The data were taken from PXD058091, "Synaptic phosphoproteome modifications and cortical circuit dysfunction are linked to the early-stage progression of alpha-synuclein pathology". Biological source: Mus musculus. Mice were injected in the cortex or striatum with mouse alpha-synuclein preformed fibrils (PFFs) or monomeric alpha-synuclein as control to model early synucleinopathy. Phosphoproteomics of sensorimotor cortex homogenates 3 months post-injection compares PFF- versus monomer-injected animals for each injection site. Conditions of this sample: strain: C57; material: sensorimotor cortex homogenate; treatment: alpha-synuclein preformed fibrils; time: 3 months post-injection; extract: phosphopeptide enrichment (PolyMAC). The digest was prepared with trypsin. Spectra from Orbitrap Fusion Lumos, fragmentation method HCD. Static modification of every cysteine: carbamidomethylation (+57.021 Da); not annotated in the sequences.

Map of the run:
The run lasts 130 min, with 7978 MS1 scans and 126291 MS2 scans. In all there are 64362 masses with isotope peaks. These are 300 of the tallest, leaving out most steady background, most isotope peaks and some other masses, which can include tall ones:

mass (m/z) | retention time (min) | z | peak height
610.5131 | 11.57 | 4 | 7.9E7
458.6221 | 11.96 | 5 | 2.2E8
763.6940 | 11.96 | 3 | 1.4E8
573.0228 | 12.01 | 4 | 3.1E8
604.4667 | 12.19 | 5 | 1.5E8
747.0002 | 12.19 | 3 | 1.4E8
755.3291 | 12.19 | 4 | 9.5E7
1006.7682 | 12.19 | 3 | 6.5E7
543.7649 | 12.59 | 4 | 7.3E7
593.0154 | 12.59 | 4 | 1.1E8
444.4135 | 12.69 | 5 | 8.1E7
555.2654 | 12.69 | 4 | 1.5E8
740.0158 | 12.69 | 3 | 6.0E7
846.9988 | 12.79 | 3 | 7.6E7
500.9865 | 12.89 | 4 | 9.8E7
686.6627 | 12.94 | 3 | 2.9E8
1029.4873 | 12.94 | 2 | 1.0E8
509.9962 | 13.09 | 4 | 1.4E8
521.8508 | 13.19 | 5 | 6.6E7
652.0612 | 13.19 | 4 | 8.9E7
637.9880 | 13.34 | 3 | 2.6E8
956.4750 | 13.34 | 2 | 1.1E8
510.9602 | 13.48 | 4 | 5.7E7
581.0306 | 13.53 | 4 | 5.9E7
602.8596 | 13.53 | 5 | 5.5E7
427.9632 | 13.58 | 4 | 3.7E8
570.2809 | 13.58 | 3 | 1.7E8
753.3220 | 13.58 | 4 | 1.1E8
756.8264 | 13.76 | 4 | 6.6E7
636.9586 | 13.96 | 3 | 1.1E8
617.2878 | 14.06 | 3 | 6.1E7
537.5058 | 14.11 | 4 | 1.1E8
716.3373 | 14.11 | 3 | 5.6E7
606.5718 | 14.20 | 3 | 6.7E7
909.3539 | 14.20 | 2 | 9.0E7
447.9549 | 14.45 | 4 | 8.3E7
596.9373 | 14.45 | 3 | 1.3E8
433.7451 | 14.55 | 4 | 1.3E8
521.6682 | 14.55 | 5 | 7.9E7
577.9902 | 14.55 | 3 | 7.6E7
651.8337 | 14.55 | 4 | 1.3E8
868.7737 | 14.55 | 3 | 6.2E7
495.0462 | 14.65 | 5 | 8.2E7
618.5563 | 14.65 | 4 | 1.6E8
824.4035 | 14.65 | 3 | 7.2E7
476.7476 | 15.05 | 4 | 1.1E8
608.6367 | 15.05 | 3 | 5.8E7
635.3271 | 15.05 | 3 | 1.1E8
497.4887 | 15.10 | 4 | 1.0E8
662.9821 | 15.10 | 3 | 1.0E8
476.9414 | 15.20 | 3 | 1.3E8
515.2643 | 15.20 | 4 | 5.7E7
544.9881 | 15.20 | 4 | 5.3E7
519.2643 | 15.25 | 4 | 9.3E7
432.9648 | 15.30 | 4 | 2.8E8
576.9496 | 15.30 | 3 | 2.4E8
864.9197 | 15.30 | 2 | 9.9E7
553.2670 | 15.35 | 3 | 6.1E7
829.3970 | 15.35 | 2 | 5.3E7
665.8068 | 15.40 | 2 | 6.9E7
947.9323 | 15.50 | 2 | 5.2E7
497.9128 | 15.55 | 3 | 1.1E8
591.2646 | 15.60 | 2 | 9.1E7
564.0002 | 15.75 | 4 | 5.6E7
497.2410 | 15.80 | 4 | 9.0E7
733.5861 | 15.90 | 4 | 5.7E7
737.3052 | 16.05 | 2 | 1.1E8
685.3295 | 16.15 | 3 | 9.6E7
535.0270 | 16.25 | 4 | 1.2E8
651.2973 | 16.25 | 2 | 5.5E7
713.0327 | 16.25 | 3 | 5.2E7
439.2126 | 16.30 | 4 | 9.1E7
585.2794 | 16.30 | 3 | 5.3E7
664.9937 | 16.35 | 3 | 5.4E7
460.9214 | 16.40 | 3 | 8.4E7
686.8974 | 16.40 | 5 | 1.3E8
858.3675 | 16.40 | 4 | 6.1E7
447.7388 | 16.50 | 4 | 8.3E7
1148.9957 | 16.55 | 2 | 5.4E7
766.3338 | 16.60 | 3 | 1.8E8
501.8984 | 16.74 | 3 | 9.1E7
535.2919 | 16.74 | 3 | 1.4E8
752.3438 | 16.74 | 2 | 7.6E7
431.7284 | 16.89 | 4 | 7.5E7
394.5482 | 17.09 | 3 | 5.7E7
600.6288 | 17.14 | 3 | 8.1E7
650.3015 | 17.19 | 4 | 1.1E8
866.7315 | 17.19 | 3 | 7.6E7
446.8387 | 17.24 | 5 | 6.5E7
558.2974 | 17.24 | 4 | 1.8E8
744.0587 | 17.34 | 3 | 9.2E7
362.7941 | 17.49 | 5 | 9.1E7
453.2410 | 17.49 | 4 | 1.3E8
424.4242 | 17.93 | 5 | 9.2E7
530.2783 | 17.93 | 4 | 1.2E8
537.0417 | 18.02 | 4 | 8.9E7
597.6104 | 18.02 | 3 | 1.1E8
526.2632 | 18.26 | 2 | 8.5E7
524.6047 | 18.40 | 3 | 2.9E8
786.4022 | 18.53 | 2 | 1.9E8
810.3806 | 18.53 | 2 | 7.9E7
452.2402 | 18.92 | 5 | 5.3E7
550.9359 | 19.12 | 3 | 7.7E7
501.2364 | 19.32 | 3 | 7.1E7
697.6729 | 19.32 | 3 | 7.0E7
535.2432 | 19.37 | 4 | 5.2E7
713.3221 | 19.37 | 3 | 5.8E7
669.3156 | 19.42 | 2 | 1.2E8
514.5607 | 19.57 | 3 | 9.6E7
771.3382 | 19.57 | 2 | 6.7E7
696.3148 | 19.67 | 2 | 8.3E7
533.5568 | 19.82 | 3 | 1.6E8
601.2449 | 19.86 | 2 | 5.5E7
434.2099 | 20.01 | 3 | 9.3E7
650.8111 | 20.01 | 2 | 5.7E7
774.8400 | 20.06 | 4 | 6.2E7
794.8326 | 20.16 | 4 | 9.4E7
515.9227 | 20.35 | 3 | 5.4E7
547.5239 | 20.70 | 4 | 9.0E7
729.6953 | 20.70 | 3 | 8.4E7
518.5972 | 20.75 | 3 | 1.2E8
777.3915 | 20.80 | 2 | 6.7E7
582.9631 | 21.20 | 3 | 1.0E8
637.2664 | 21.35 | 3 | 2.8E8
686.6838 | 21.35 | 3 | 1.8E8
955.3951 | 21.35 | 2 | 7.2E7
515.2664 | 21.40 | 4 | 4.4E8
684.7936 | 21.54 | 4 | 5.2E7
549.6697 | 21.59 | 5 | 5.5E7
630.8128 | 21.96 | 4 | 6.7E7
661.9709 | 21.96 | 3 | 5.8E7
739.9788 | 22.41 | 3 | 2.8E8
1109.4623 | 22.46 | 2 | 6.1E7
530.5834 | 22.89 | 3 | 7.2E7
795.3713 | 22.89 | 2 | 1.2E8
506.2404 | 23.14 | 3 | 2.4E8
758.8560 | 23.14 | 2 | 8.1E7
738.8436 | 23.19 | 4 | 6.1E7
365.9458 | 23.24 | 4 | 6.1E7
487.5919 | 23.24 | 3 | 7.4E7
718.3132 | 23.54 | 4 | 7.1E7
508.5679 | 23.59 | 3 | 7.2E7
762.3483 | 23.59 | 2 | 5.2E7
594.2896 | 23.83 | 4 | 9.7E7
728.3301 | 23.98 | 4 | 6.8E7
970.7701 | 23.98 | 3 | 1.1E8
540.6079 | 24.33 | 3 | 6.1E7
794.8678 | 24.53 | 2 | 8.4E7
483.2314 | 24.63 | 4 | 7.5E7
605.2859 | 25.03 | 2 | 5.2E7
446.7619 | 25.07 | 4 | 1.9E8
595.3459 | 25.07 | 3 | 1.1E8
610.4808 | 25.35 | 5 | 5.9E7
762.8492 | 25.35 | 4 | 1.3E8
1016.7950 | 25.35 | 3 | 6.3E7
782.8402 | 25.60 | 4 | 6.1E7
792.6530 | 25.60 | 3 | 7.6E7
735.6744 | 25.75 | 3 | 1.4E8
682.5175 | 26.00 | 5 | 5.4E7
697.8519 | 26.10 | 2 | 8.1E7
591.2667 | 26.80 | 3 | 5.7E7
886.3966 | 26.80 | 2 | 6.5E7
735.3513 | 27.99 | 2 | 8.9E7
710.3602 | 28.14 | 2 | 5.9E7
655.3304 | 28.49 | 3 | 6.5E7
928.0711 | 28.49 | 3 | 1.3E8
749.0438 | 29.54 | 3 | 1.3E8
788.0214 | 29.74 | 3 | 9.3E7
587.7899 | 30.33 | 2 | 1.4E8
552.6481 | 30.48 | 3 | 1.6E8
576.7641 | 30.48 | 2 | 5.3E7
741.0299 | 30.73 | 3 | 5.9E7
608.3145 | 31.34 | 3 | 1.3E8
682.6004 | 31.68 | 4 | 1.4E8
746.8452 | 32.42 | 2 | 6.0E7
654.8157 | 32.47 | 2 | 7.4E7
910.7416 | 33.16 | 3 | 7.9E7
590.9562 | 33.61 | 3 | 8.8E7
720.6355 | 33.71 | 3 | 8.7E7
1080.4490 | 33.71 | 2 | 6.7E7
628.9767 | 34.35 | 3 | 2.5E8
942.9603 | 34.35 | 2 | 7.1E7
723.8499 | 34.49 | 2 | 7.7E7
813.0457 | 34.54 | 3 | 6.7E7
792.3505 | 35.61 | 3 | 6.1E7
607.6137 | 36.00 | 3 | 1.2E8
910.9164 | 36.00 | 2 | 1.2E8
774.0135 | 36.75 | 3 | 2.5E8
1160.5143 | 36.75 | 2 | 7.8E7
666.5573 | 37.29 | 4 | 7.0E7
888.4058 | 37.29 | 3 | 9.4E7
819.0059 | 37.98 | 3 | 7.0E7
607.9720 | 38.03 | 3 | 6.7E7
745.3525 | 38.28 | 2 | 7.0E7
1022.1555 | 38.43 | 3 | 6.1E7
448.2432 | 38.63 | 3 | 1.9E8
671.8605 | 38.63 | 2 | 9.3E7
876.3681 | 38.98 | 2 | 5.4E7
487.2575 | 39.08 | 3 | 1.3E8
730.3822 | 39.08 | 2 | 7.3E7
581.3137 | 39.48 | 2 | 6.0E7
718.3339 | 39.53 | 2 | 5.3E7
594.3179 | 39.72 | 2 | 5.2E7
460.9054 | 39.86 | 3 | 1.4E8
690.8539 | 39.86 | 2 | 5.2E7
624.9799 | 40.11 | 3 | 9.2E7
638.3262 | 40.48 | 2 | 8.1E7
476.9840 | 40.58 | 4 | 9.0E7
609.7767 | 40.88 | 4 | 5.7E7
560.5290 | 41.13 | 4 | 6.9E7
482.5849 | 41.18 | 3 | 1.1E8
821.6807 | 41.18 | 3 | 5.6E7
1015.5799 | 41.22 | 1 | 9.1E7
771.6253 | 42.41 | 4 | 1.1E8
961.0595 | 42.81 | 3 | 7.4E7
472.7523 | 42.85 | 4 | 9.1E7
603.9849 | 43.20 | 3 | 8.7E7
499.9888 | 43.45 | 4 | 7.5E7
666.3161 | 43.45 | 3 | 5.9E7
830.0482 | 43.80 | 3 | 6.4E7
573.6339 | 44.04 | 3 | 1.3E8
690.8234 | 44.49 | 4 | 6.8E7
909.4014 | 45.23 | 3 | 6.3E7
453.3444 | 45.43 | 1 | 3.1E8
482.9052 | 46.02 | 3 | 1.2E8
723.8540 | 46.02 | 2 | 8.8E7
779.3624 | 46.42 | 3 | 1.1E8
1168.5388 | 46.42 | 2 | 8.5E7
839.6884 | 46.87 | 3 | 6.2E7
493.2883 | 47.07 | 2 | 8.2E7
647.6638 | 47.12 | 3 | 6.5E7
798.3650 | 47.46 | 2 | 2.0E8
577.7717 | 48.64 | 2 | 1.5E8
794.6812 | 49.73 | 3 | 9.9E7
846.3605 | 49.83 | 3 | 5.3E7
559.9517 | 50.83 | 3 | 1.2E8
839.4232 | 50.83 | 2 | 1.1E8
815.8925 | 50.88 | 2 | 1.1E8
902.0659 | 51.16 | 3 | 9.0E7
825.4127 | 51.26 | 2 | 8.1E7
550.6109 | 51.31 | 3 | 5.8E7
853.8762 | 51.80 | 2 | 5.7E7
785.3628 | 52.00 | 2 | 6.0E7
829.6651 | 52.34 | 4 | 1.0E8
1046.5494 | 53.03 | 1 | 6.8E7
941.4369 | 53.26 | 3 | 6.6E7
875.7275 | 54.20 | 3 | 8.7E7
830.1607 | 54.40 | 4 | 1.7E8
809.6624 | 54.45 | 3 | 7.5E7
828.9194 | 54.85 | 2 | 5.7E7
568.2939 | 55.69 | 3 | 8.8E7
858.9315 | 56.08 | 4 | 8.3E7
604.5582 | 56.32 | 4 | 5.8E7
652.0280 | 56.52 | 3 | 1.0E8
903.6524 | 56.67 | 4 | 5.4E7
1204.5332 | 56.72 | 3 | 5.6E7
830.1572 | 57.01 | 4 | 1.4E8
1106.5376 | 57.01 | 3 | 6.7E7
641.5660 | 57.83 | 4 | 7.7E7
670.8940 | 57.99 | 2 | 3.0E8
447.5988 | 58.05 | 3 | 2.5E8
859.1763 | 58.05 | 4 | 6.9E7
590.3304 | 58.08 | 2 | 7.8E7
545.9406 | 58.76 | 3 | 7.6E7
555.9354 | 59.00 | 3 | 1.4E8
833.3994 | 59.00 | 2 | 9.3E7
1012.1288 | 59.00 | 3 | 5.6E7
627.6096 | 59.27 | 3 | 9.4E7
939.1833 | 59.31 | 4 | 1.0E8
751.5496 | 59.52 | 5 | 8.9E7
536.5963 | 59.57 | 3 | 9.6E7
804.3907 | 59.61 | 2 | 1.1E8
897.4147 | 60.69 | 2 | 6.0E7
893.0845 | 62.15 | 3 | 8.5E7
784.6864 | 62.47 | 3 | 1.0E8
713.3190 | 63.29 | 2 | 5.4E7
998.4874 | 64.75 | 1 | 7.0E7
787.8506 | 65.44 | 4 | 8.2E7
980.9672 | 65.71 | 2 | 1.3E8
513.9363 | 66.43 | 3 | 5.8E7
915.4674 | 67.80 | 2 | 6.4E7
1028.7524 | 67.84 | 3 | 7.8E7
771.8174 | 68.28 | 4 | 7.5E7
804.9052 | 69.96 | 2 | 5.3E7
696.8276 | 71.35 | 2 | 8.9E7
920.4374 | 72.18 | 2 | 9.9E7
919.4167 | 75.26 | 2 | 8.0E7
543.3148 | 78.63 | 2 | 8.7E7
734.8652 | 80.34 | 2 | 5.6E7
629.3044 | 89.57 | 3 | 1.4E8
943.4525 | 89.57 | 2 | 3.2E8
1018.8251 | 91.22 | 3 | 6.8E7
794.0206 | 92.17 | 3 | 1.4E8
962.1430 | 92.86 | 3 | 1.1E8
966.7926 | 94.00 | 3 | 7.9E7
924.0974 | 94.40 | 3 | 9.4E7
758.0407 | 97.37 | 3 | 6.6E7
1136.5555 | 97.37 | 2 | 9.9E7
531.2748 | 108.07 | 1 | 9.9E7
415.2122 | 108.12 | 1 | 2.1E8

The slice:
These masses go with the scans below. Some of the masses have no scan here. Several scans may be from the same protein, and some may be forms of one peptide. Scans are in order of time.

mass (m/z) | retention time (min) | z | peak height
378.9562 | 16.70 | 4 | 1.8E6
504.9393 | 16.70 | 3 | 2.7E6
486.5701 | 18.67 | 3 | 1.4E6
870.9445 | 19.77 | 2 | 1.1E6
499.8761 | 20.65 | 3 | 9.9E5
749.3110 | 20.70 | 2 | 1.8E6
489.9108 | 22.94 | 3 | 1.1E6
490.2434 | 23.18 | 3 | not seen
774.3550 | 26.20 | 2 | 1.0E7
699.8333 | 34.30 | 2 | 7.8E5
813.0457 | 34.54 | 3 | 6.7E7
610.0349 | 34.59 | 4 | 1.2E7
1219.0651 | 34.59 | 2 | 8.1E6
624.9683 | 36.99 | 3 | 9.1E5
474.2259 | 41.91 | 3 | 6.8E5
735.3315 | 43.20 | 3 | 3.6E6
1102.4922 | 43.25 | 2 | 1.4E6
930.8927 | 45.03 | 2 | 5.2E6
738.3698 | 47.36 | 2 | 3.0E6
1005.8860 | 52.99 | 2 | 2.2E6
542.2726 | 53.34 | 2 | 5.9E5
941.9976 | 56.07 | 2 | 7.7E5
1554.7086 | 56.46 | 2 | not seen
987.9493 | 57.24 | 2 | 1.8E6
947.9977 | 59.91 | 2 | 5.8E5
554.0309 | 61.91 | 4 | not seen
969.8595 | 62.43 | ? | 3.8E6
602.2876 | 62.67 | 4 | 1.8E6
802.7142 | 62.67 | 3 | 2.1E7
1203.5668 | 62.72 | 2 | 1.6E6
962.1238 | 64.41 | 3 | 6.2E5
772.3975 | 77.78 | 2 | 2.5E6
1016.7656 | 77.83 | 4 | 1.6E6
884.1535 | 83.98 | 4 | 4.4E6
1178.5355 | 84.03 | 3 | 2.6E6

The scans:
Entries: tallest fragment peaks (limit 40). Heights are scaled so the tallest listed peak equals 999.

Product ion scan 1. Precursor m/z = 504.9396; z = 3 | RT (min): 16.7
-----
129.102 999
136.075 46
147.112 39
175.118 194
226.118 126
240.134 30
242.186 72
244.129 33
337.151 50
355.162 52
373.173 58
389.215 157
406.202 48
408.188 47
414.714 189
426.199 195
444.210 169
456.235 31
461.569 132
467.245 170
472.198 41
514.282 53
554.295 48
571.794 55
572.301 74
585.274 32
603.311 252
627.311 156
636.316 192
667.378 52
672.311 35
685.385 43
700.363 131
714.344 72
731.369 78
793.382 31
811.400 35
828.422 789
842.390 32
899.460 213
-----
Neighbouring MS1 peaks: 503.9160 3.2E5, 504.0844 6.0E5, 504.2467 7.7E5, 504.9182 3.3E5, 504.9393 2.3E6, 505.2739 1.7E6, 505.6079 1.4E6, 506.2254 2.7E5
Fragment annotation:
* 175.118 = y1
* 226.118 = internal-PQ
* 242.186 = b2
* 244.129 = internal-DK
* 355.162 = internal-KED-H2O
* 373.173 = internal-KED
* 389.215 = y3
* 406.202 = y7-NH3^2+
* 414.714 = y7^2+
* 444.210 = internal-EDKA
* 467.245 = y12^3+
* 514.282 = y9^2+
* 571.794 = y10^2+
* 572.301 = y10^2+ isotope
* 603.311 = y5
* 627.311 = y11-H2O^2+
* 636.316 = y11^2+
* 667.378 = b6-H2O
* 685.385 = b6
* 700.363 = y12^2+
* 714.344 = y6-NH3
* 731.369 = y6
* 811.400 = y7-NH3
* 828.422 = y7
* 899.460 = y8
Putative peptide: LKEDKAPQVDVDR (99%)

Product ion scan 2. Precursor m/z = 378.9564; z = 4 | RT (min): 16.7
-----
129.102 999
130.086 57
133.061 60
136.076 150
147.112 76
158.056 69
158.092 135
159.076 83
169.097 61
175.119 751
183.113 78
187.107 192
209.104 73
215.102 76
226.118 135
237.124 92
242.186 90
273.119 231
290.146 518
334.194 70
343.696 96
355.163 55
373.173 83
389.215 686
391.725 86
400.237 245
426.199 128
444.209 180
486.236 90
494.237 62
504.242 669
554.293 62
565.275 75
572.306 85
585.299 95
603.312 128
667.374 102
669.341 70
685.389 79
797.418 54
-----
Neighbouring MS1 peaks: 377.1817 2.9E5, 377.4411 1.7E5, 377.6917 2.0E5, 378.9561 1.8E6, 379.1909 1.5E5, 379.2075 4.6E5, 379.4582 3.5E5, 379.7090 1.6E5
Same neutral mass as scan 1, in a different charge state and at about the same time. The peaks in common include scan 1's b2, b6, y1, y3 and y5.
Fragment annotation:
* 158.092 = y1-NH3
* 169.097 = internal-AP
* 175.119 = y1
* 187.107 = internal-VD-CO
* 215.102 = internal-VD
* 226.118 = internal-PQ
* 242.186 = b2
* 273.119 = y2-NH3
* 290.146 = y2
* 334.194 = b6-H2O^2+
* 355.163 = internal-KED-H2O
* 373.173 = internal-KED
* 389.215 = y3
* 391.725 = b7^2+
* 444.209 = internal-EDKA
* 486.236 = y4-H2O
* 504.242 = y4
* 554.293 = b10-NH3^2+
* 585.299 = y5-H2O
* 603.312 = y5
* 667.374 = b6-H2O
* 685.389 = b6
Putative peptide: LKEDKAPQVDVDR (98%)

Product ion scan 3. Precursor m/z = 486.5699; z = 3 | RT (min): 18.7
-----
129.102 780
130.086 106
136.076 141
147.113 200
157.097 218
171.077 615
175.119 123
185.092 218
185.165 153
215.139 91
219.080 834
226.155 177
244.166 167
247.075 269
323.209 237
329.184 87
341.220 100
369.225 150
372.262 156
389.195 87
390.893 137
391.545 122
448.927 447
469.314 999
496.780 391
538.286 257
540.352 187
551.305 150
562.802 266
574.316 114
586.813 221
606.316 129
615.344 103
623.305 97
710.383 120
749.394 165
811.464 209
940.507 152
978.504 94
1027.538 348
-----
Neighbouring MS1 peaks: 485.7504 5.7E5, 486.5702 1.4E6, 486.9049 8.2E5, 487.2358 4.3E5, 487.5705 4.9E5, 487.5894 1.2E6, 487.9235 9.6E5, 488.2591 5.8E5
Fragment annotation:
* 129.102 = y1-H2O
* 130.086 = y1-NH3
* 147.113 = y1
* 157.097 = internal-SP-CO
* 185.092 = internal-SP
* 219.080 = a2
* 226.155 = internal-PK
* 247.075 = b2
* 323.209 = internal-PPK
* 372.262 = y3
* 469.314 = y4
* 540.352 = y5
* 562.802 = y11^2+
* 606.316 = y12^2+
* 811.464 = y8
* 940.507 = y9
* 1027.538 = y10
Putative peptide: DMSPSEGDVAPPKK (99%)

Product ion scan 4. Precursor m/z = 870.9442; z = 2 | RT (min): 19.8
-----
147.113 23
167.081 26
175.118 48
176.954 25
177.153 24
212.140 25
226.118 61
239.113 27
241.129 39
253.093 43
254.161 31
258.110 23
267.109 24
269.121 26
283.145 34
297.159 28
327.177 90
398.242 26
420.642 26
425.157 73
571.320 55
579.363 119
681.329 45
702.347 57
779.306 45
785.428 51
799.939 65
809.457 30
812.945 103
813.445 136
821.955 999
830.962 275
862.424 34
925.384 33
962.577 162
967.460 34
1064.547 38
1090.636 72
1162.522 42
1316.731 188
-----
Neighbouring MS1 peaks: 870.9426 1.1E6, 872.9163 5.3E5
Fragment annotation:
* 175.118 = y1
* 226.118 = internal-QP
* 241.129 = b2-NH3
* 254.161 = y2-H2O
* 258.110 = internal-EQ
* 327.177 = b3-H3PO4
* 425.157 = b3
* 579.363 = y5
* 681.329 = b6-H3PO4
* 779.306 = b6
* 821.955 = p-H3PO4^2+
* 862.424 = p-NH3^2+
* 962.577 = y9
* 1064.547 = b10-H3PO4
* 1090.636 = y10
* 1162.522 = b10
* 1316.731 = y12
Putative peptide: TRS[Phospho]PEQPGTKPPLPR (90%)

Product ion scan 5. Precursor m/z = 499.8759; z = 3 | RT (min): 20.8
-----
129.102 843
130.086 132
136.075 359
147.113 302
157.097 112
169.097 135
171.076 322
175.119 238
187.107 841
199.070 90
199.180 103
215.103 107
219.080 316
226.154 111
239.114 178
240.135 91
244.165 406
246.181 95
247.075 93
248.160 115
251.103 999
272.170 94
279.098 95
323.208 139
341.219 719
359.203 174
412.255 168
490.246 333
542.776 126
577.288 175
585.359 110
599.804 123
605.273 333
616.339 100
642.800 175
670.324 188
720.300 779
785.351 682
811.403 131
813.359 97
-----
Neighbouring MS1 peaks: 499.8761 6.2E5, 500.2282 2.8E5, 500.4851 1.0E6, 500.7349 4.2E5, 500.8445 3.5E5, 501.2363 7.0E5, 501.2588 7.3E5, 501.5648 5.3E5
Fragment annotation:
* 129.102 = y1-H2O
* 130.086 = y1-NH3
* 147.113 = y1
* 219.080 = a2
* 226.154 = y2-H2O
* 244.165 = y2
* 247.075 = b2
* 323.208 = y3-H2O
* 341.219 = y3
* 412.255 = y4
* 542.776 = y10^2+
* 577.288 = y11-H3PO4^2+
* 642.800 = y12-H3PO4^2+
Putative peptide: DMS[Phospho]PSKDNMAPPK (98%)

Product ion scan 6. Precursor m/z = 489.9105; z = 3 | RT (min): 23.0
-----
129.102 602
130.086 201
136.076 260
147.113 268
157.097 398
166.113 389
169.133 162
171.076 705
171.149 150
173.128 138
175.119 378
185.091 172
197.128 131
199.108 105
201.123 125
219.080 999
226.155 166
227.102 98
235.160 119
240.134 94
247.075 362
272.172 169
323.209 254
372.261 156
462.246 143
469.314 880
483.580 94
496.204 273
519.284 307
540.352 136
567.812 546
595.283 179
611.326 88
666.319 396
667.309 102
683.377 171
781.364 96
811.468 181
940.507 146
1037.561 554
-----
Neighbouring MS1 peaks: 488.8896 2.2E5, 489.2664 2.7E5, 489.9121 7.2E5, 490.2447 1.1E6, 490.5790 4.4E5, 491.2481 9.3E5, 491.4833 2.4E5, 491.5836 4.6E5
Fragment annotation:
* 129.102 = y1-H2O
* 130.086 = y1-NH3
* 147.113 = y1
* 157.097 = internal-SP-CO
* 185.091 = internal-SP
* 199.108 = internal-PE-CO
* 219.080 = a2
* 226.155 = internal-PK
* 227.102 = internal-PE
* 235.160 = y4^2+
* 247.075 = b2
* 323.209 = internal-PPK
* 372.261 = y3
* 462.246 = y9-NH3^2+
* 469.314 = y4
* 496.204 = internal-PPEGD
* 519.284 = y10^2+
* 540.352 = y5
* 567.812 = y11^2+
* 611.326 = y12^2+
* 811.468 = y8
* 940.507 = y9
* 1037.561 = y10
Putative peptide: DMSPPEGDVAPPKK (99%)

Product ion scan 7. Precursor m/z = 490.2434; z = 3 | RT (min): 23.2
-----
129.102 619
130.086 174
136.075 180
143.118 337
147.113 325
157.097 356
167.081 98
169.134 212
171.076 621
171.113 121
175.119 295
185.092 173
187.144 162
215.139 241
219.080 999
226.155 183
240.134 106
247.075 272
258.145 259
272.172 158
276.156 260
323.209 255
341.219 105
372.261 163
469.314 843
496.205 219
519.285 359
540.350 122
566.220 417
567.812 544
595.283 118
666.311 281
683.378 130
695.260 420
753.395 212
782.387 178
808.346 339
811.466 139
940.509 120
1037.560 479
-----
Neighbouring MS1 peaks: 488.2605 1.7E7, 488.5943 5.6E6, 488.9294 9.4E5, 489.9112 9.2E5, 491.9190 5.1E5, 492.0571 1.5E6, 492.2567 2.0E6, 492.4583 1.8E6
Fragment annotation:
* 129.102 = y1-H2O
* 130.086 = y1-NH3
* 147.113 = y1
* 219.080 = a2
* 247.075 = b2
* 323.209 = internal-PPK
* 372.261 = y3
* 469.314 = y4
* 496.205 = internal-PPEGD
* 519.285 = y10^2+
* 540.350 = y5
* 567.812 = y11^2+
* 811.466 = y8
* 940.509 = y9
* 1037.560 = y10
Putative peptide: DMSPPEGDVAPPKK as its M+1 isotope (99%)

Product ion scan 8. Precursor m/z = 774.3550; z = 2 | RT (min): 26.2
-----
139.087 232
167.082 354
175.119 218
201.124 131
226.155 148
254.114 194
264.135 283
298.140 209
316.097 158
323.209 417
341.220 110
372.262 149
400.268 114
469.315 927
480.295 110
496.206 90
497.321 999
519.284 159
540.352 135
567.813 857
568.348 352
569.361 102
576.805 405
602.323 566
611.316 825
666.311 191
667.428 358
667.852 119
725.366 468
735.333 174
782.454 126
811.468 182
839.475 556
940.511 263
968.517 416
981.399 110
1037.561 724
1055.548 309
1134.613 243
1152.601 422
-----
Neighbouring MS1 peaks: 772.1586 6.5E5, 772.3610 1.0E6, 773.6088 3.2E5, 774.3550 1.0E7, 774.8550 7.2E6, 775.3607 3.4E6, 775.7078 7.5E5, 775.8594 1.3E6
Fragment annotation:
* 175.119 = y1
* 201.124 = a2
* 226.155 = internal-PK
* 298.140 = b3-H3PO4
* 323.209 = internal-PPK
* 400.268 = y3
* 480.295 = y4-NH3
* 497.321 = y4
* 576.805 = y11^2+
* 611.316 = y12-H3PO4^2+
* 667.428 = y6
* 667.852 = y13-H3PO4^2+
* 725.366 = p-H3PO4^2+
* 782.454 = y7
* 839.475 = y8
* 968.517 = y9
* 1055.548 = y10
* 1152.601 = y11
Putative peptide: DLS[Phospho]PSEGDVAPPKR (90%)

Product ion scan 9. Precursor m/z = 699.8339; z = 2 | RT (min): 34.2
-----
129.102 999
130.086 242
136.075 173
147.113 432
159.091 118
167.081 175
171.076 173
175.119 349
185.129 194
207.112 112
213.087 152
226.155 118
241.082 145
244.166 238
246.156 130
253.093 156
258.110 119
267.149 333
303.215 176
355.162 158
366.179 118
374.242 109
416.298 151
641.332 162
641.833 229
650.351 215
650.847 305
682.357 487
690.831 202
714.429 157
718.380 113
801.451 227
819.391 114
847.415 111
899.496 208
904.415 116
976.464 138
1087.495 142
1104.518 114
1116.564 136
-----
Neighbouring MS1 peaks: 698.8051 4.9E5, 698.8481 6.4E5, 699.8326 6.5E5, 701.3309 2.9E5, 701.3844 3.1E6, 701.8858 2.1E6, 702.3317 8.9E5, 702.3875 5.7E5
Fragment annotation:
* 129.102 = y1-H2O
* 130.086 = y1-NH3
* 147.113 = y1
* 267.149 = a2
* 374.242 = y3
* 690.831 = p-H2O^2+
* 718.380 = y6
* 847.415 = y7
* 976.464 = y8
* 1087.495 = y9-NH3
* 1104.518 = y9
Putative peptide: FFQEENTENLK (95%)

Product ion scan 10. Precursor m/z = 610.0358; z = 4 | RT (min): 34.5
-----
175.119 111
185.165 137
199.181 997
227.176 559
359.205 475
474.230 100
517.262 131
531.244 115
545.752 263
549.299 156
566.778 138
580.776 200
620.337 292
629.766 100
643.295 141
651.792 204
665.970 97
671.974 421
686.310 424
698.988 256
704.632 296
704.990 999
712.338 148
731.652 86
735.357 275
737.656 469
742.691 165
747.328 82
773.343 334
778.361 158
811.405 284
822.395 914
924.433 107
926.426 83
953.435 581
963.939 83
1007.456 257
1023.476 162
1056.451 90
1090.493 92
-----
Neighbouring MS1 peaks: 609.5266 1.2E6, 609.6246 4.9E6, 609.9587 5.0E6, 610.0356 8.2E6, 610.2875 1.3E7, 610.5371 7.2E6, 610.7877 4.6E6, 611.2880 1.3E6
Fragment annotation:
* 175.119 = y1
* 199.181 = a2
* 227.176 = b2
* 545.752 = y10^2+
* 549.299 = y5
* 620.337 = y6
* 651.792 = y12^2+
* 704.632 = y19^3+
* 735.357 = y7
* 737.656 = y20^3+
* 822.395 = y8
* 953.435 = y9
* 963.939 = y18-H3PO4^2+
* 1007.456 = y19-H3PO4^2+
* 1056.451 = y19^2+
* 1090.493 = y10
Putative peptide: ILVSSSRPQS[Phospho]PDHMSDASISSR (85%) / ILVSSS[Phospho]RPQSPDHMSDASISSR (5%) / ILVSS[Phospho]SRPQSPDHMSDASISSR (5%)
Probably co-isolated: SGKYDLDFKSPDDPSR (3+, m/z 609.62): y3 359.205, y4 474.230, y6 686.310, y7 773.343, b8 926.426

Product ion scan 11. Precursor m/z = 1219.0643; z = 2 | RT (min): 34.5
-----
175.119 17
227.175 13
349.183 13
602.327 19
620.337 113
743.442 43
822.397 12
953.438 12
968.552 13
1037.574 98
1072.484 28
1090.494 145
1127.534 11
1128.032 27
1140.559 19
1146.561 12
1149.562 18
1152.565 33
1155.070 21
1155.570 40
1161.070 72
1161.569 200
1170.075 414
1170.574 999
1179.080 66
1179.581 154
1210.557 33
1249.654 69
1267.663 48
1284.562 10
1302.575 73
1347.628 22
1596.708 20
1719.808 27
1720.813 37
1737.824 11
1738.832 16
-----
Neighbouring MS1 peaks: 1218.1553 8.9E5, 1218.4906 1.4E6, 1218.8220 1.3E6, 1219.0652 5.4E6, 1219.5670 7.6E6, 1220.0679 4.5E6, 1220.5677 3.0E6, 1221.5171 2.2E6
Same neutral mass as scan 10, at another charge and at about the same time. Recurring here: that scan's b2, y1, y6, y8, y9 and y10.
Fragment annotation:
* 175.119 = y1
* 227.175 = b2
* 349.183 = y3
* 602.327 = y6-H2O
* 620.337 = y6
* 743.442 = b7
* 822.397 = y8
* 953.438 = y9
* 968.552 = b9
* 1037.574 = b10-H3PO4
* 1072.484 = y10-H2O
* 1090.494 = y10
* 1170.075 = p-H3PO4^2+
* 1170.574 = p-H3PO4^2+ isotope
* 1210.557 = p-NH3^2+
* 1249.654 = b12-H3PO4
* 1284.562 = y12-H2O
* 1302.575 = y12
* 1347.628 = b12
* 1596.708 = y15-H3PO4
* 1719.808 = b16-H3PO4
* 1720.813 = b16-H3PO4 isotope
Putative peptide: ILVSSSRPQS[Phospho]PDHMSDASISSR (90%)

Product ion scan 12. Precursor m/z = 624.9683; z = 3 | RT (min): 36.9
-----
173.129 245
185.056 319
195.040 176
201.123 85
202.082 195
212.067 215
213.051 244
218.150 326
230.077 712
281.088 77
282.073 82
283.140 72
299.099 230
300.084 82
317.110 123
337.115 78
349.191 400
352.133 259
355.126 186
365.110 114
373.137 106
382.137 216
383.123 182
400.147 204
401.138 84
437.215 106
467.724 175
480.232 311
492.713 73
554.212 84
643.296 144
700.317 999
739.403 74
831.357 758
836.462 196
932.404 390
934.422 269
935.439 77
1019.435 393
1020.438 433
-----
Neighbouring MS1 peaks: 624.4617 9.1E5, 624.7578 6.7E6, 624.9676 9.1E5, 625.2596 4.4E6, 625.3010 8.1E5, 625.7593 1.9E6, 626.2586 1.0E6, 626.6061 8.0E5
Fragment annotation:
* 173.129 = a2
* 201.123 = b2
* 467.724 = y8^2+
* 739.403 = y7-H3PO4
* 836.462 = y8-H3PO4
* 934.422 = y8
Putative peptide: SIGSASPGPGQPPLSS[Phospho]PTR (45%) / SIGSASPGPGQPPLS[Phospho]SPTR (10%) / anything else (45%)
Probably co-isolated: DNSTMGYMMAK (2+, m/z 624.76): y2 218.150, b2 230.077, b3 317.110, y3 349.191, y4 480.232, y5 643.296, y6 700.317, y7 831.357, y8 932.404, y9 1019.435

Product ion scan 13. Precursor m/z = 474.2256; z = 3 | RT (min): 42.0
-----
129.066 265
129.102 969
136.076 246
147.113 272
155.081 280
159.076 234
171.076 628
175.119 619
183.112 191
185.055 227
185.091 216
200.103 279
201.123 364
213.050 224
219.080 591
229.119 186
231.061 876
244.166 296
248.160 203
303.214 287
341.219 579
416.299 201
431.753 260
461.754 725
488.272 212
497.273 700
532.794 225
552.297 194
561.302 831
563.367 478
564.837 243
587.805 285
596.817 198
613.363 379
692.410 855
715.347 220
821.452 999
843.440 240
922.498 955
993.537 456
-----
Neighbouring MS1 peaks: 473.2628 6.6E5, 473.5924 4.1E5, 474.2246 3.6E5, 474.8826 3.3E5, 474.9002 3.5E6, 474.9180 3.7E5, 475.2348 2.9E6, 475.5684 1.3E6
Fragment annotation:
* 129.102 = y1-H2O
* 147.113 = y1
* 219.080 = a2
* 244.166 = y2
* 341.219 = y3
* 587.805 = y11^2+
* 715.347 = y7
* 843.440 = y8
Putative peptide: DMSPFKGDMAPPK (90%)

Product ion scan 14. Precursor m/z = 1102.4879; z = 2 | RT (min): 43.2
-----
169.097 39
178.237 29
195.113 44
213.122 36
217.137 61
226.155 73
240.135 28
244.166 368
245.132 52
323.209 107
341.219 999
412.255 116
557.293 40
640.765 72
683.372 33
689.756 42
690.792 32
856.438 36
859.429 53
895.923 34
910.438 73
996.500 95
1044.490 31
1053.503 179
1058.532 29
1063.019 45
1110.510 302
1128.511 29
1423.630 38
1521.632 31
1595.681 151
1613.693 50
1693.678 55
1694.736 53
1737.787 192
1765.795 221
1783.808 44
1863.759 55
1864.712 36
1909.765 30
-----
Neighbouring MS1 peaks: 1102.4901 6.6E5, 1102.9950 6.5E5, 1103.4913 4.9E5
Fragment annotation:
* 169.097 = internal-AP
* 195.113 = internal-PP
* 217.137 = a2
* 226.155 = y2-H2O
* 244.166 = y2
* 245.132 = b2
* 323.209 = y3-H2O
* 341.219 = y3
* 412.255 = y4
* 683.372 = y7
* 895.923 = y17-H3PO4^2+
* 910.438 = b8
* 996.500 = y10
* 1053.503 = p-H3PO4^2+
* 1110.510 = b10-H3PO4
* 1423.630 = b13-H3PO4
* 1595.681 = b15-H3PO4
* 1693.678 = b15
* 1765.795 = b17-H3PO4
* 1863.759 = b17
Putative peptide: IMAPPERDMS[Phospho]PSEGDVAPPK (85%) / anything else (15%)

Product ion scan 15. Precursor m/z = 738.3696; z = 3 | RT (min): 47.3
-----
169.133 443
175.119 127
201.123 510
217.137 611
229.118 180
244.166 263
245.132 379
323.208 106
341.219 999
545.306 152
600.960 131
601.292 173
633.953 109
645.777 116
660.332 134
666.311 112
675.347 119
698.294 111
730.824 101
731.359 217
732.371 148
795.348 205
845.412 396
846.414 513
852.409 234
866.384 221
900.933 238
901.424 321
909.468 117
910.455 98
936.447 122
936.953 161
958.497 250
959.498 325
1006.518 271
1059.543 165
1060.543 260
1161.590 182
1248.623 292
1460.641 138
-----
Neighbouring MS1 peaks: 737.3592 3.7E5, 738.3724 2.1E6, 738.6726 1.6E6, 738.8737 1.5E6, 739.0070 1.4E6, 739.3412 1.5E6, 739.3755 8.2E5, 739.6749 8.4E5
Fragment annotation: none made
Putative peptide: no peptide assigned

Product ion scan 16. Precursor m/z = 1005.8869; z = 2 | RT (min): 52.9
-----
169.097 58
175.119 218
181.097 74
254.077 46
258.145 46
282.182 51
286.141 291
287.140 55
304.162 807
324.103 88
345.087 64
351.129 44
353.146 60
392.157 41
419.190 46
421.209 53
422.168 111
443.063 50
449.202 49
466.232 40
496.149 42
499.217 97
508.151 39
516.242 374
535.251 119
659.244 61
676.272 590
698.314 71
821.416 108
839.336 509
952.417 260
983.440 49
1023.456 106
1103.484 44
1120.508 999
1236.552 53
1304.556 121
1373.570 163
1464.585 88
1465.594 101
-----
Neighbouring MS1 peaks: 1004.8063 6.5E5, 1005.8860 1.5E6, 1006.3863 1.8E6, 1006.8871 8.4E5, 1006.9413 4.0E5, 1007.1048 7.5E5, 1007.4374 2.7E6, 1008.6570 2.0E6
Fragment annotation:
* 169.097 = internal-PA
* 175.119 = y1
* 258.145 = a3
* 282.182 = internal-PAL
* 286.141 = b3
* 304.162 = y2
* 324.103 = internal-YC
* 419.190 = y3
* 421.209 = a4
* 443.063 = internal-CS[Phospho]D
* 449.202 = b4
* 499.217 = y4-NH3
* 516.242 = y4
* 659.244 = y5-NH3
* 676.272 = y5
* 839.336 = y6
* 952.417 = y7
* 1023.456 = y8
* 1103.484 = y9-NH3
* 1120.508 = y9
* 1304.556 = y11-H3PO4
* 1464.585 = y12-H3PO4
* 1465.594 = y12-H3PO4 isotope
Putative peptide: GDIYCS[Phospho]DPALYCPDER (99%)

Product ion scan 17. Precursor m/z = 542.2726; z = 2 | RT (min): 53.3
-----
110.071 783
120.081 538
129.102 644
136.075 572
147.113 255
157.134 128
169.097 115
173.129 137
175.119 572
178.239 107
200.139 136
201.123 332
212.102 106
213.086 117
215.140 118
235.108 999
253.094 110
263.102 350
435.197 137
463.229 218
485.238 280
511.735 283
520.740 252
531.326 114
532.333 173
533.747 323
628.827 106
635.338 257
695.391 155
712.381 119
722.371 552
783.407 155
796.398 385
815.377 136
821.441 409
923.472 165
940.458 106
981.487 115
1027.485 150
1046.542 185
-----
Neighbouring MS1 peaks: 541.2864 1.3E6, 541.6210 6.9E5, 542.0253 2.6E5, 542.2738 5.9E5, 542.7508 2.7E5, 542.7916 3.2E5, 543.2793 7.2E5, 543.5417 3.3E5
Fragment annotation:
* 120.081 = Imm-F
* 129.102 = y1-H2O
* 136.075 = Imm-Y
* 147.113 = y1
* 235.108 = a2
* 263.102 = b2
* 635.338 = y5
* 722.371 = y6
* 821.441 = y7
Putative peptide: DFVSPDYLK (85%) / anything else (15%)

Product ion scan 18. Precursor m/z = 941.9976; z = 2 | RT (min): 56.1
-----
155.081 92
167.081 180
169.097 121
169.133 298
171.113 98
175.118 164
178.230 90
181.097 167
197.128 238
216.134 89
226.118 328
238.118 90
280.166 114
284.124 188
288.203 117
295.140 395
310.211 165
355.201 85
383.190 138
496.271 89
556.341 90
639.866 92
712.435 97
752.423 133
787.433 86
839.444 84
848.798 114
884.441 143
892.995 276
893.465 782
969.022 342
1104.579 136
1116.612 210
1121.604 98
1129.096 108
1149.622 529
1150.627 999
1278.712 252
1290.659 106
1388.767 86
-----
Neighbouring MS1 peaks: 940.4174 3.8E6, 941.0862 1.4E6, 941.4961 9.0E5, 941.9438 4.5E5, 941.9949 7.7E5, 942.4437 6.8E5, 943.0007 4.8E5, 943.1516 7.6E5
Fragment annotation: none made
Putative peptide: none found

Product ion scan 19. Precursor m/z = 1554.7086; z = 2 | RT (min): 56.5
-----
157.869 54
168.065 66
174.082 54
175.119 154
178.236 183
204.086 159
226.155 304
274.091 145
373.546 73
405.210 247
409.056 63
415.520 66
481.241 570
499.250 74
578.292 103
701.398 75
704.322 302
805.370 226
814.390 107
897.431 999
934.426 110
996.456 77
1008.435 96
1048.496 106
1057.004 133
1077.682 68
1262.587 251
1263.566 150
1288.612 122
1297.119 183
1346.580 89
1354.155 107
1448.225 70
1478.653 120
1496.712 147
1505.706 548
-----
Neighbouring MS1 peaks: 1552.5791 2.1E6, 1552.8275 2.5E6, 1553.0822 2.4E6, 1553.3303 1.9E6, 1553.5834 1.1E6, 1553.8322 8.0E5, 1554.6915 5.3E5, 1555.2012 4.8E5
Fragment annotation:
* 175.119 = y1
* 226.155 = internal-PK
* 405.210 = y3
* 704.322 = y6
* 805.370 = y7
* 814.390 = b8
* 897.431 = b9-H3PO4
* 934.426 = y8
* 1048.496 = y19-NH3^2+
* 1057.004 = y19^2+
* 1262.587 = y11
* 1297.119 = y24-H3PO4^2+
* 1478.653 = y13
Putative peptide: DTSLPKGDT[Phospho]PPPETITDTNLETPSDTER as its M+1 isotope (90%)

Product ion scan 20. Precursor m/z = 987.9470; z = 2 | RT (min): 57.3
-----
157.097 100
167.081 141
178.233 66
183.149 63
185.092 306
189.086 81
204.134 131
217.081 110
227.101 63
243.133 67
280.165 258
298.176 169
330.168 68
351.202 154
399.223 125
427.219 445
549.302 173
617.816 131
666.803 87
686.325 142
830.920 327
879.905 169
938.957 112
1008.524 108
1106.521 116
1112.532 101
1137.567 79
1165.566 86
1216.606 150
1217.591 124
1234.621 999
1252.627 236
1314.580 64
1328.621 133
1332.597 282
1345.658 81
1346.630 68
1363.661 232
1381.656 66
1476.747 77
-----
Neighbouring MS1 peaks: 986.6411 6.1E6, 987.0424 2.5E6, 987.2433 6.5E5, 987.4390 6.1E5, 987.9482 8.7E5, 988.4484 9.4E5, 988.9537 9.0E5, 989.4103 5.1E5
Fragment annotation:
* 157.097 = internal-PS-CO
* 167.081 = internal-PS-H2O
* 185.092 = internal-PS
* 189.086 = a2
* 204.134 = y2
* 217.081 = b2
* 227.101 = internal-EP
* 243.133 = internal-LE
* 280.165 = internal-PSL-H2O
* 298.176 = internal-PSL
* 330.168 = internal-SLE
* 351.202 = y3
* 427.219 = internal-EPSL
* 549.302 = y5
* 617.816 = y11-H3PO4^2+
* 666.803 = y11^2+
* 830.920 = y15-H3PO4^2+
* 879.905 = y15^2+
* 938.957 = p-H3PO4^2+
* 1008.524 = y9-H3PO4
* 1137.567 = y10-H3PO4
* 1234.621 = y11-H3PO4
* 1314.580 = y11-H2O
* 1328.621 = b12-H3PO4
* 1332.597 = y11
* 1363.661 = y12-H3PO4
* 1476.747 = y13-H3PO4
Putative peptide: SEPSLEPESFRS[Phospho]PTFGK (80%) / SEPSLEPES[Phospho]FRSPTFGK (15%)

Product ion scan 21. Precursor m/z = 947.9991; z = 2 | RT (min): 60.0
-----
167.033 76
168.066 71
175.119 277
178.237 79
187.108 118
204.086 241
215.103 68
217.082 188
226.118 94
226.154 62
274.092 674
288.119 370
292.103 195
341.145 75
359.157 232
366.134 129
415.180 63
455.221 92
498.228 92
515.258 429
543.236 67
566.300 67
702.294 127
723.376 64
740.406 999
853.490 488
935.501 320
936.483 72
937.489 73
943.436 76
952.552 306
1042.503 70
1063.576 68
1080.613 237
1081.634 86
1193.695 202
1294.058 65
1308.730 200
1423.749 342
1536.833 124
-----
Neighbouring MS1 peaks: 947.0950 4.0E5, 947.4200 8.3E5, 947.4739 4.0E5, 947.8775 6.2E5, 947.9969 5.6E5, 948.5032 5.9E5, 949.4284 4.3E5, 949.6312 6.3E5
Fragment annotation:
* 175.119 = y1
* 217.082 = b2
* 226.118 = internal-PQ
* 226.154 = internal-PK
* 288.119 = b3
* 341.145 = b4-H2O
* 359.157 = b4
* 415.180 = internal-ALDD
* 498.228 = y4-NH3
* 515.258 = y4
* 702.294 = b7
* 723.376 = y6-NH3
* 740.406 = y6
* 853.490 = y7
* 943.436 = b9
* 952.552 = y8
* 1042.503 = b10
* 1063.576 = y9-NH3
* 1080.613 = y9
* 1193.695 = y10
* 1308.730 = y11
* 1423.749 = y12
* 1536.833 = y13
Putative peptide: SEAALDDLQVLPKPQDR (99%)

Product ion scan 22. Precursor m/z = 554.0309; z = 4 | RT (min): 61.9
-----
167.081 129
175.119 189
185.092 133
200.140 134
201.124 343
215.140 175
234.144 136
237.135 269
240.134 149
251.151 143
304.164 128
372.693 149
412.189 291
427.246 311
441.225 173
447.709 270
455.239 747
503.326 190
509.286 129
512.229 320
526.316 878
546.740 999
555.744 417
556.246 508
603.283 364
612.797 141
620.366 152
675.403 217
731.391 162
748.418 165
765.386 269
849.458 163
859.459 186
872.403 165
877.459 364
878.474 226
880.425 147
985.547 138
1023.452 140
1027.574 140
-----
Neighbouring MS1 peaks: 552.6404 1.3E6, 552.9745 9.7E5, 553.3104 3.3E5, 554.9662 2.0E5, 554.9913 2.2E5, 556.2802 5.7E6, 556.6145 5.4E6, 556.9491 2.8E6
Fragment annotation:
* 201.124 = y4-NH3^2+
* 234.144 = y2
* 251.151 = y5-H2O^2+
* 412.189 = b7^2+
* 447.709 = b8^2+
* 512.229 = b9^2+
* 546.740 = b10-H2O^2+
* 555.744 = b10^2+
* 556.246 = b10^2+ isotope
* 603.283 = b11-H2O^2+
* 620.366 = y6
* 731.391 = y14^2+
* 748.418 = y7
* 859.459 = y8-H2O
* 877.459 = y8
* 1023.452 = b9
Putative peptide: LRDHDDAAESLIEQTTALSK (90%)

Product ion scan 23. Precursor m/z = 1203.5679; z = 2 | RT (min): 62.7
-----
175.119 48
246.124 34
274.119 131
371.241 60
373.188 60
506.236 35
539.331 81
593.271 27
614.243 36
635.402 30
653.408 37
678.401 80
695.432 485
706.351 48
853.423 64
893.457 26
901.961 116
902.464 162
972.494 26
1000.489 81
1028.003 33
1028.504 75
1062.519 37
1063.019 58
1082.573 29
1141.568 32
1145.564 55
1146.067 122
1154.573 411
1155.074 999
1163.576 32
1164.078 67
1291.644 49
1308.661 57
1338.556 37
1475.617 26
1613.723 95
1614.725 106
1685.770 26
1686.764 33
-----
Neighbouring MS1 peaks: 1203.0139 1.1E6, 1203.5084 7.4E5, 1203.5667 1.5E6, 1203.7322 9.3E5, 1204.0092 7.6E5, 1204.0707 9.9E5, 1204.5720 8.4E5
Fragment annotation:
* 175.119 = y1
* 371.241 = y3
* 506.236 = b5-H3PO4
* 593.271 = b6-H3PO4
* 614.243 = internal-PESGQD
* 678.401 = y6-NH3
* 695.432 = y6
* 706.351 = b7-H3PO4
* 853.423 = b8-H3PO4
* 893.457 = y16-NH3^2+
* 901.961 = y16^2+
* 902.464 = y16^2+ isotope
* 1000.489 = b9-H3PO4
* 1028.003 = y18^2+
* 1028.504 = y18^2+ isotope
* 1062.519 = y19-H3PO4^2+
* 1063.019 = y19-H3PO4^2+ isotope
* 1082.573 = y10
* 1154.573 = p-H3PO4^2+
* 1155.074 = p-H3PO4^2+ isotope
* 1291.644 = y12-NH3
* 1308.661 = y12
* 1613.723 = b15-H3PO4
* 1614.725 = b15-H3PO4 isotope
Putative peptide: ALS[Phospho]HDSIFFPESGQDPARPVR (99%)

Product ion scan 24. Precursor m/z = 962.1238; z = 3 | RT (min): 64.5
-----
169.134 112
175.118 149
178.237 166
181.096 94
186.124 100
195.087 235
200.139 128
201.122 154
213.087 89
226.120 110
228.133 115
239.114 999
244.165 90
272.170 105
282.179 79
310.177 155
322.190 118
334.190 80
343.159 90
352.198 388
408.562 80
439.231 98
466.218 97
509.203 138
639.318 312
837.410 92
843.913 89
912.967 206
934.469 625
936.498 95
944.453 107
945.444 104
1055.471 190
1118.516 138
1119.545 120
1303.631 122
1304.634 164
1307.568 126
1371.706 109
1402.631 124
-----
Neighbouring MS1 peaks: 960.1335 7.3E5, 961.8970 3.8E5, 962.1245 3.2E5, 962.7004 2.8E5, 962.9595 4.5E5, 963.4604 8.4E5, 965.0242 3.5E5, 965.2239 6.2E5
Fragment annotation:
* 186.124 = internal-GK
* 201.122 = internal-LS
* 239.114 = b2
* 310.177 = y2
* 334.190 = b3-H2O
* 352.198 = b3
* 439.231 = b4
* 639.318 = y5
* 837.410 = y7
* 934.469 = y8
* 1118.516 = y10-H3PO4
* 1303.631 = y12-H3PO4
* 1304.634 = y12-H3PO4 isotope
Putative peptide: THLSLATNEDSSLLGKDS[Phospho]PPTPTMYK as its M+1 isotope (90%)

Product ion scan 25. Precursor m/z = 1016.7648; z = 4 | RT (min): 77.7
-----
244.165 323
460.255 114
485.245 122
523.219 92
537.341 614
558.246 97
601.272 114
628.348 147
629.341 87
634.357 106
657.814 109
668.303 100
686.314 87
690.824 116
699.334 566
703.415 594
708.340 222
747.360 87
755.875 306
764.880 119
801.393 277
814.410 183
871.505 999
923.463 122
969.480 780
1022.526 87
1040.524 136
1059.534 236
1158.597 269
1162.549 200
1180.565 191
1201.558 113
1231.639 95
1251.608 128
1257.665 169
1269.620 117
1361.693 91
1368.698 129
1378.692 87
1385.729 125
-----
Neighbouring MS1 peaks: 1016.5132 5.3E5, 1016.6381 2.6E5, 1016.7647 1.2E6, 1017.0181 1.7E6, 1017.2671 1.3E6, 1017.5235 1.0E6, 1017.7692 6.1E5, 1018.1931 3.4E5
Fragment annotation:
* 244.165 = y2
* 485.245 = y9^2+
* 537.341 = y5
* 558.246 = b5
* 601.272 = b10^2+
* 657.814 = b11^2+
* 668.303 = b6-H2O
* 686.314 = b6
* 699.334 = b12-H2O^2+
* 703.415 = y7-H3PO4
* 708.340 = b12^2+
* 755.875 = b13-H2O^2+
* 764.880 = b13^2+
* 801.393 = y7
* 814.410 = b7
* 871.505 = y9-H3PO4
* 969.480 = y9
* 1022.526 = y10-H2O
* 1040.524 = y10
Putative peptide: QDQSVQKEEELTLVVVPRPEGVGTESSTAPAPS[Phospho]PPVPK as its M+1 isotope (90%)

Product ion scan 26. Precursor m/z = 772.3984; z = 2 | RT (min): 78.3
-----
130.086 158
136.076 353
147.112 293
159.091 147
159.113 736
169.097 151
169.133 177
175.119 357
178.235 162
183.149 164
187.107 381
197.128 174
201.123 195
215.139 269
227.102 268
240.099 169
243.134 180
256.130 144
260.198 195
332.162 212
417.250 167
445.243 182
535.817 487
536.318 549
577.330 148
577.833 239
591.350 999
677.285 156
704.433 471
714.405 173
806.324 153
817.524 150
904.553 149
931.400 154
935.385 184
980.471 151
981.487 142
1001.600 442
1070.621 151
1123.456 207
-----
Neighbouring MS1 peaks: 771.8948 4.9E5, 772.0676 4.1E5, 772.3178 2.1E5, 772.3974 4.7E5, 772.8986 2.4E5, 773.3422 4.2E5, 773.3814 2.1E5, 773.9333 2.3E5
Fragment annotation:
* 130.086 = y1-NH3
* 136.076 = Imm-Y
* 147.112 = y1
* 159.113 = a2
* 169.097 = b2-H2O
* 187.107 = b2
* 201.123 = internal-SI
* 256.130 = b3-H2O
* 260.198 = y2
* 332.162 = internal-PAY
* 445.243 = internal-LPAY
* 535.817 = y10-H3PO4^2+
* 536.318 = y10-H3PO4^2+ isotope
* 591.350 = y5
* 704.433 = y6
* 817.524 = y7
* 904.553 = y8
* 1001.600 = y9
* 1070.621 = y10-H3PO4
Putative peptide: SVSTS[Phospho]PSILPAYLK as its M+1 isotope (95%)

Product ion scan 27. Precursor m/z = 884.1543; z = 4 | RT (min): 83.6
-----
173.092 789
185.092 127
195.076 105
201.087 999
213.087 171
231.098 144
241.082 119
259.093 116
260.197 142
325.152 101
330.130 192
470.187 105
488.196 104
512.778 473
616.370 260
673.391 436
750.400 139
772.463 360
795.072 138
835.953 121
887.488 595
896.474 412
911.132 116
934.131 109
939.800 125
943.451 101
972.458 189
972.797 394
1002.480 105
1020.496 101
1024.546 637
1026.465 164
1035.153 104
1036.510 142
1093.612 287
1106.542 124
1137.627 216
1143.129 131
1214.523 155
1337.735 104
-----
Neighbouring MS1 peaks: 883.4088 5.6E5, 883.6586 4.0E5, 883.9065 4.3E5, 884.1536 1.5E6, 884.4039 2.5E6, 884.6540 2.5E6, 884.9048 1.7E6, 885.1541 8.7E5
Fragment annotation:
* 173.092 = a2
* 201.087 = b2
* 213.087 = internal-ET-H2O
* 231.098 = internal-ET
* 241.082 = internal-EE-H2O
* 259.093 = internal-EE
* 260.197 = y2
* 330.130 = b3
* 470.187 = b5-H2O
* 488.196 = b5
* 512.778 = y10^2+
* 616.370 = y6
* 673.391 = y7
* 772.463 = y8
* 887.488 = y9
* 896.474 = y17^2+
* 943.451 = y26^3+
* 972.458 = y27^3+
* 972.797 = y27^3+ isotope
* 1024.546 = y10
* 1035.153 = y29^3+
* 1106.542 = y20^2+
* 1137.627 = y11
* 1337.735 = y13
Putative peptide: AEETGMSSEDDGLPRS[Phospho]PPEMSLLHDVGPGTTIK (85%) / AEETGMSS[Phospho]EDDGLPRSPPEMSLLHDVGPGTTIK (5%)

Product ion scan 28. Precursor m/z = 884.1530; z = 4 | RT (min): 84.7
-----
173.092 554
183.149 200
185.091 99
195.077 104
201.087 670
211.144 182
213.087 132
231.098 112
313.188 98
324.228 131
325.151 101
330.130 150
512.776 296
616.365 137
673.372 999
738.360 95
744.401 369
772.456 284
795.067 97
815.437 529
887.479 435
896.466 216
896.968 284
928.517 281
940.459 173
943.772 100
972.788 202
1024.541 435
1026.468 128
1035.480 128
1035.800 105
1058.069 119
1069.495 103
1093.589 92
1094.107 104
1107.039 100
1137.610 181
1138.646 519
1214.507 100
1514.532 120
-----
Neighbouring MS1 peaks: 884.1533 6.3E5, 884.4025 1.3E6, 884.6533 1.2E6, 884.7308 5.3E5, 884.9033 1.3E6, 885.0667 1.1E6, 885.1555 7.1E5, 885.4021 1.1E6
Same precursor as scan 27. Shared peaks include that scan's b2, b3, y6, y8, y9, y10, y10^2+ and y17^2+.
Fragment annotation:
* 173.092 = a2
* 201.087 = b2
* 330.130 = b3
* 512.776 = y10^2+
* 616.365 = y6
* 772.456 = y8
* 887.479 = y9
* 896.466 = y17^2+
* 896.968 = y17^2+ isotope
* 1024.541 = y10
Putative peptide: AEETGMSSEDDGLPRS[Phospho]PPEMSLLHDVGPGTTIK (50%) / AEETGMS[Phospho]SEDDGLPRSPPEMSLLHDVGPGTTIK (15%) / AEETGMSS[Phospho]EDDGLPRSPPEMSLLHDVGPGTTIK (15%) / anything else (20%)

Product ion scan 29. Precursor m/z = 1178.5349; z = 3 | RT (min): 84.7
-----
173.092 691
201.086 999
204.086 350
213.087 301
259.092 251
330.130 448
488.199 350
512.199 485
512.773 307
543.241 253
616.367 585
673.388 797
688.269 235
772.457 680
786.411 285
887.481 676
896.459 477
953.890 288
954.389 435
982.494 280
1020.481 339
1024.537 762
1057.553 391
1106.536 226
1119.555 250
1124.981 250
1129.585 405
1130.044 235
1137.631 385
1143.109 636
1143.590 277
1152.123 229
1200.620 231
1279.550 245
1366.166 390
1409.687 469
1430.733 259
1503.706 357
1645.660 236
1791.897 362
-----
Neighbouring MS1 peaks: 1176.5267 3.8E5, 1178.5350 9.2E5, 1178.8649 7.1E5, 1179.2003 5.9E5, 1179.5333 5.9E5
The same neutral mass as scan 27, in a different charge state. The peaks in common include that scan's y7, y8, y9, y10, y10^2+, y11, y17^2+ and y20^2+.
Fragment annotation:
* 173.092 = a2
* 201.086 = b2
* 259.092 = internal-EE
* 330.130 = b3
* 488.199 = b5
* 512.773 = y10^2+
* 616.367 = y6
* 673.388 = y7
* 688.269 = b7-H2O
* 772.457 = y8
* 887.481 = y9
* 896.459 = y17^2+
* 1024.537 = y10
* 1057.553 = y20-H3PO4^2+
* 1106.536 = y20^2+
* 1137.631 = y11
* 1791.897 = y17
Putative peptide: AEETGMSSEDDGLPRS[Phospho]PPEMSLLHDVGPGTTIK (80%) / AEETGMSSEDDGLPRSPPEMS[Phospho]LLHDVGPGTTIK (10%)

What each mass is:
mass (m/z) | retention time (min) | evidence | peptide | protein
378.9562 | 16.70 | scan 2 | LKEDKAPQVDVDR | Gars1
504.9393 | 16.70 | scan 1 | LKEDKAPQVDVDR | Gars1
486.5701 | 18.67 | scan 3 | DMSPSEGDVAPPKK | Cracdl
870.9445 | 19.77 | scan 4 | TRS[Phospho]PEQPGTKPPLPR | Cracdl
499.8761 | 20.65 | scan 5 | DMS[Phospho]PSKDNMAPPK | Cracdl
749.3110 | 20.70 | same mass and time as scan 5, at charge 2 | DMS[Phospho]PSKDNMAPPK | Cracdl
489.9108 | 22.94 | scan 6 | DMSPPEGDVAPPKK | Cracdl
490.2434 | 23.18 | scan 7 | DMSPPEGDVAPPKK as its M+1 isotope | Cracdl
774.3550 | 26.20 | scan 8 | DLS[Phospho]PSEGDVAPPKR | Cracdl
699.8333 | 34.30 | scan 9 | FFQEENTENLK | Psmd12
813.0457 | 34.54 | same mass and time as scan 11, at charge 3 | ILVSSSRPQS[Phospho]PDHMSDASISSR | Cracdl
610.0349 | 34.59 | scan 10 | ILVSSSRPQS[Phospho]PDHMSDASISSR (site uncertain) | Cracdl
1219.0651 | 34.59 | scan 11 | ILVSSSRPQS[Phospho]PDHMSDASISSR | Cracdl
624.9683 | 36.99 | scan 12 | SIGSASPGPGQPPLSS[Phospho]PTR (only a guess) | Zdhhc5, if the peptide is right
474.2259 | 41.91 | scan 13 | DMSPFKGDMAPPK | Cracdl
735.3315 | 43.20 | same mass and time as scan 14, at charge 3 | IMAPPERDMS[Phospho]PSEGDVAPPK | Cracdl
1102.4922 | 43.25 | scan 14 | IMAPPERDMS[Phospho]PSEGDVAPPK | Cracdl
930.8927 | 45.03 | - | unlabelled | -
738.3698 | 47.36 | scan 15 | unlabelled | -
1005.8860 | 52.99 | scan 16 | GDIYCS[Phospho]DPALYCPDER | Begain
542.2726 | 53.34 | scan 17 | DFVSPDYLK | Gde1
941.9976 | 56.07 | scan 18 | unlabelled | -
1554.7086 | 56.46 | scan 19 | DTSLPKGDT[Phospho]PPPETITDTNLETPSDTER as its M+1 isotope | Cracdl
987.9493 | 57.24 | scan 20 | SEPSLEPESFRS[Phospho]PTFGK (site uncertain) | Zdhhc5
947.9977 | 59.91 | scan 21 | SEAALDDLQVLPKPQDR | Cracdl
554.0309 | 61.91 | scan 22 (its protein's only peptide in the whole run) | LRDHDDAAESLIEQTTALSK | Fgfr1op2 (rests on one peptide)
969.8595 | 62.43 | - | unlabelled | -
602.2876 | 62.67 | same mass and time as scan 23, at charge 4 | ALS[Phospho]HDSIFFPESGQDPARPVR | Cracdl
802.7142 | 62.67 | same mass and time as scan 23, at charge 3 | ALS[Phospho]HDSIFFPESGQDPARPVR | Cracdl
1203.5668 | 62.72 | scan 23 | ALS[Phospho]HDSIFFPESGQDPARPVR | Cracdl
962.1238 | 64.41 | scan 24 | THLSLATNEDSSLLGKDS[Phospho]PPTPTMYK as its M+1 isotope | Zdhhc5
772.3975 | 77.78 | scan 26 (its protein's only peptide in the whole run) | SVSTS[Phospho]PSILPAYLK as its M+1 isotope | Gprin3 (rests on one peptide)
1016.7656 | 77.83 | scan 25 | QDQSVQKEEELTLVVVPRPEGVGTESSTAPAPS[Phospho]PPVPK as its M+1 isotope | Cracdl
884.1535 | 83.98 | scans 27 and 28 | AEETGMSSEDDGLPRS[Phospho]PPEMSLLHDVGPGTTIK (site uncertain) | Cracdl
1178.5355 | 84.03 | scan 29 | AEETGMSSEDDGLPRS[Phospho]PPEMSLLHDVGPGTTIK (site uncertain) | Cracdl

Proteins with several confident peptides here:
- Scans 3, 4, 5, 6, 7, 8, 10, 11, 13, 14, 19, 21, 23, 25, 27, 28 and 29: 13 peptides of Capping protein inhibiting regulator of actin like (Cracdl, E9Q3M9). These scans cover residues 90-110, 147-201, 463-475, 505-518, 561-581, 610-623, 631-643, 652-717, 828-844 and 959-973 of its 1175 residues.
- Scans 20 and 24: 2 peptides of Palmitoyltransferase ZDHHC5 (Zdhhc5, Q8VDZ4). These scans cover residues 328-353 and 398-414 of its 715 residues. Scan 12 may belong here too.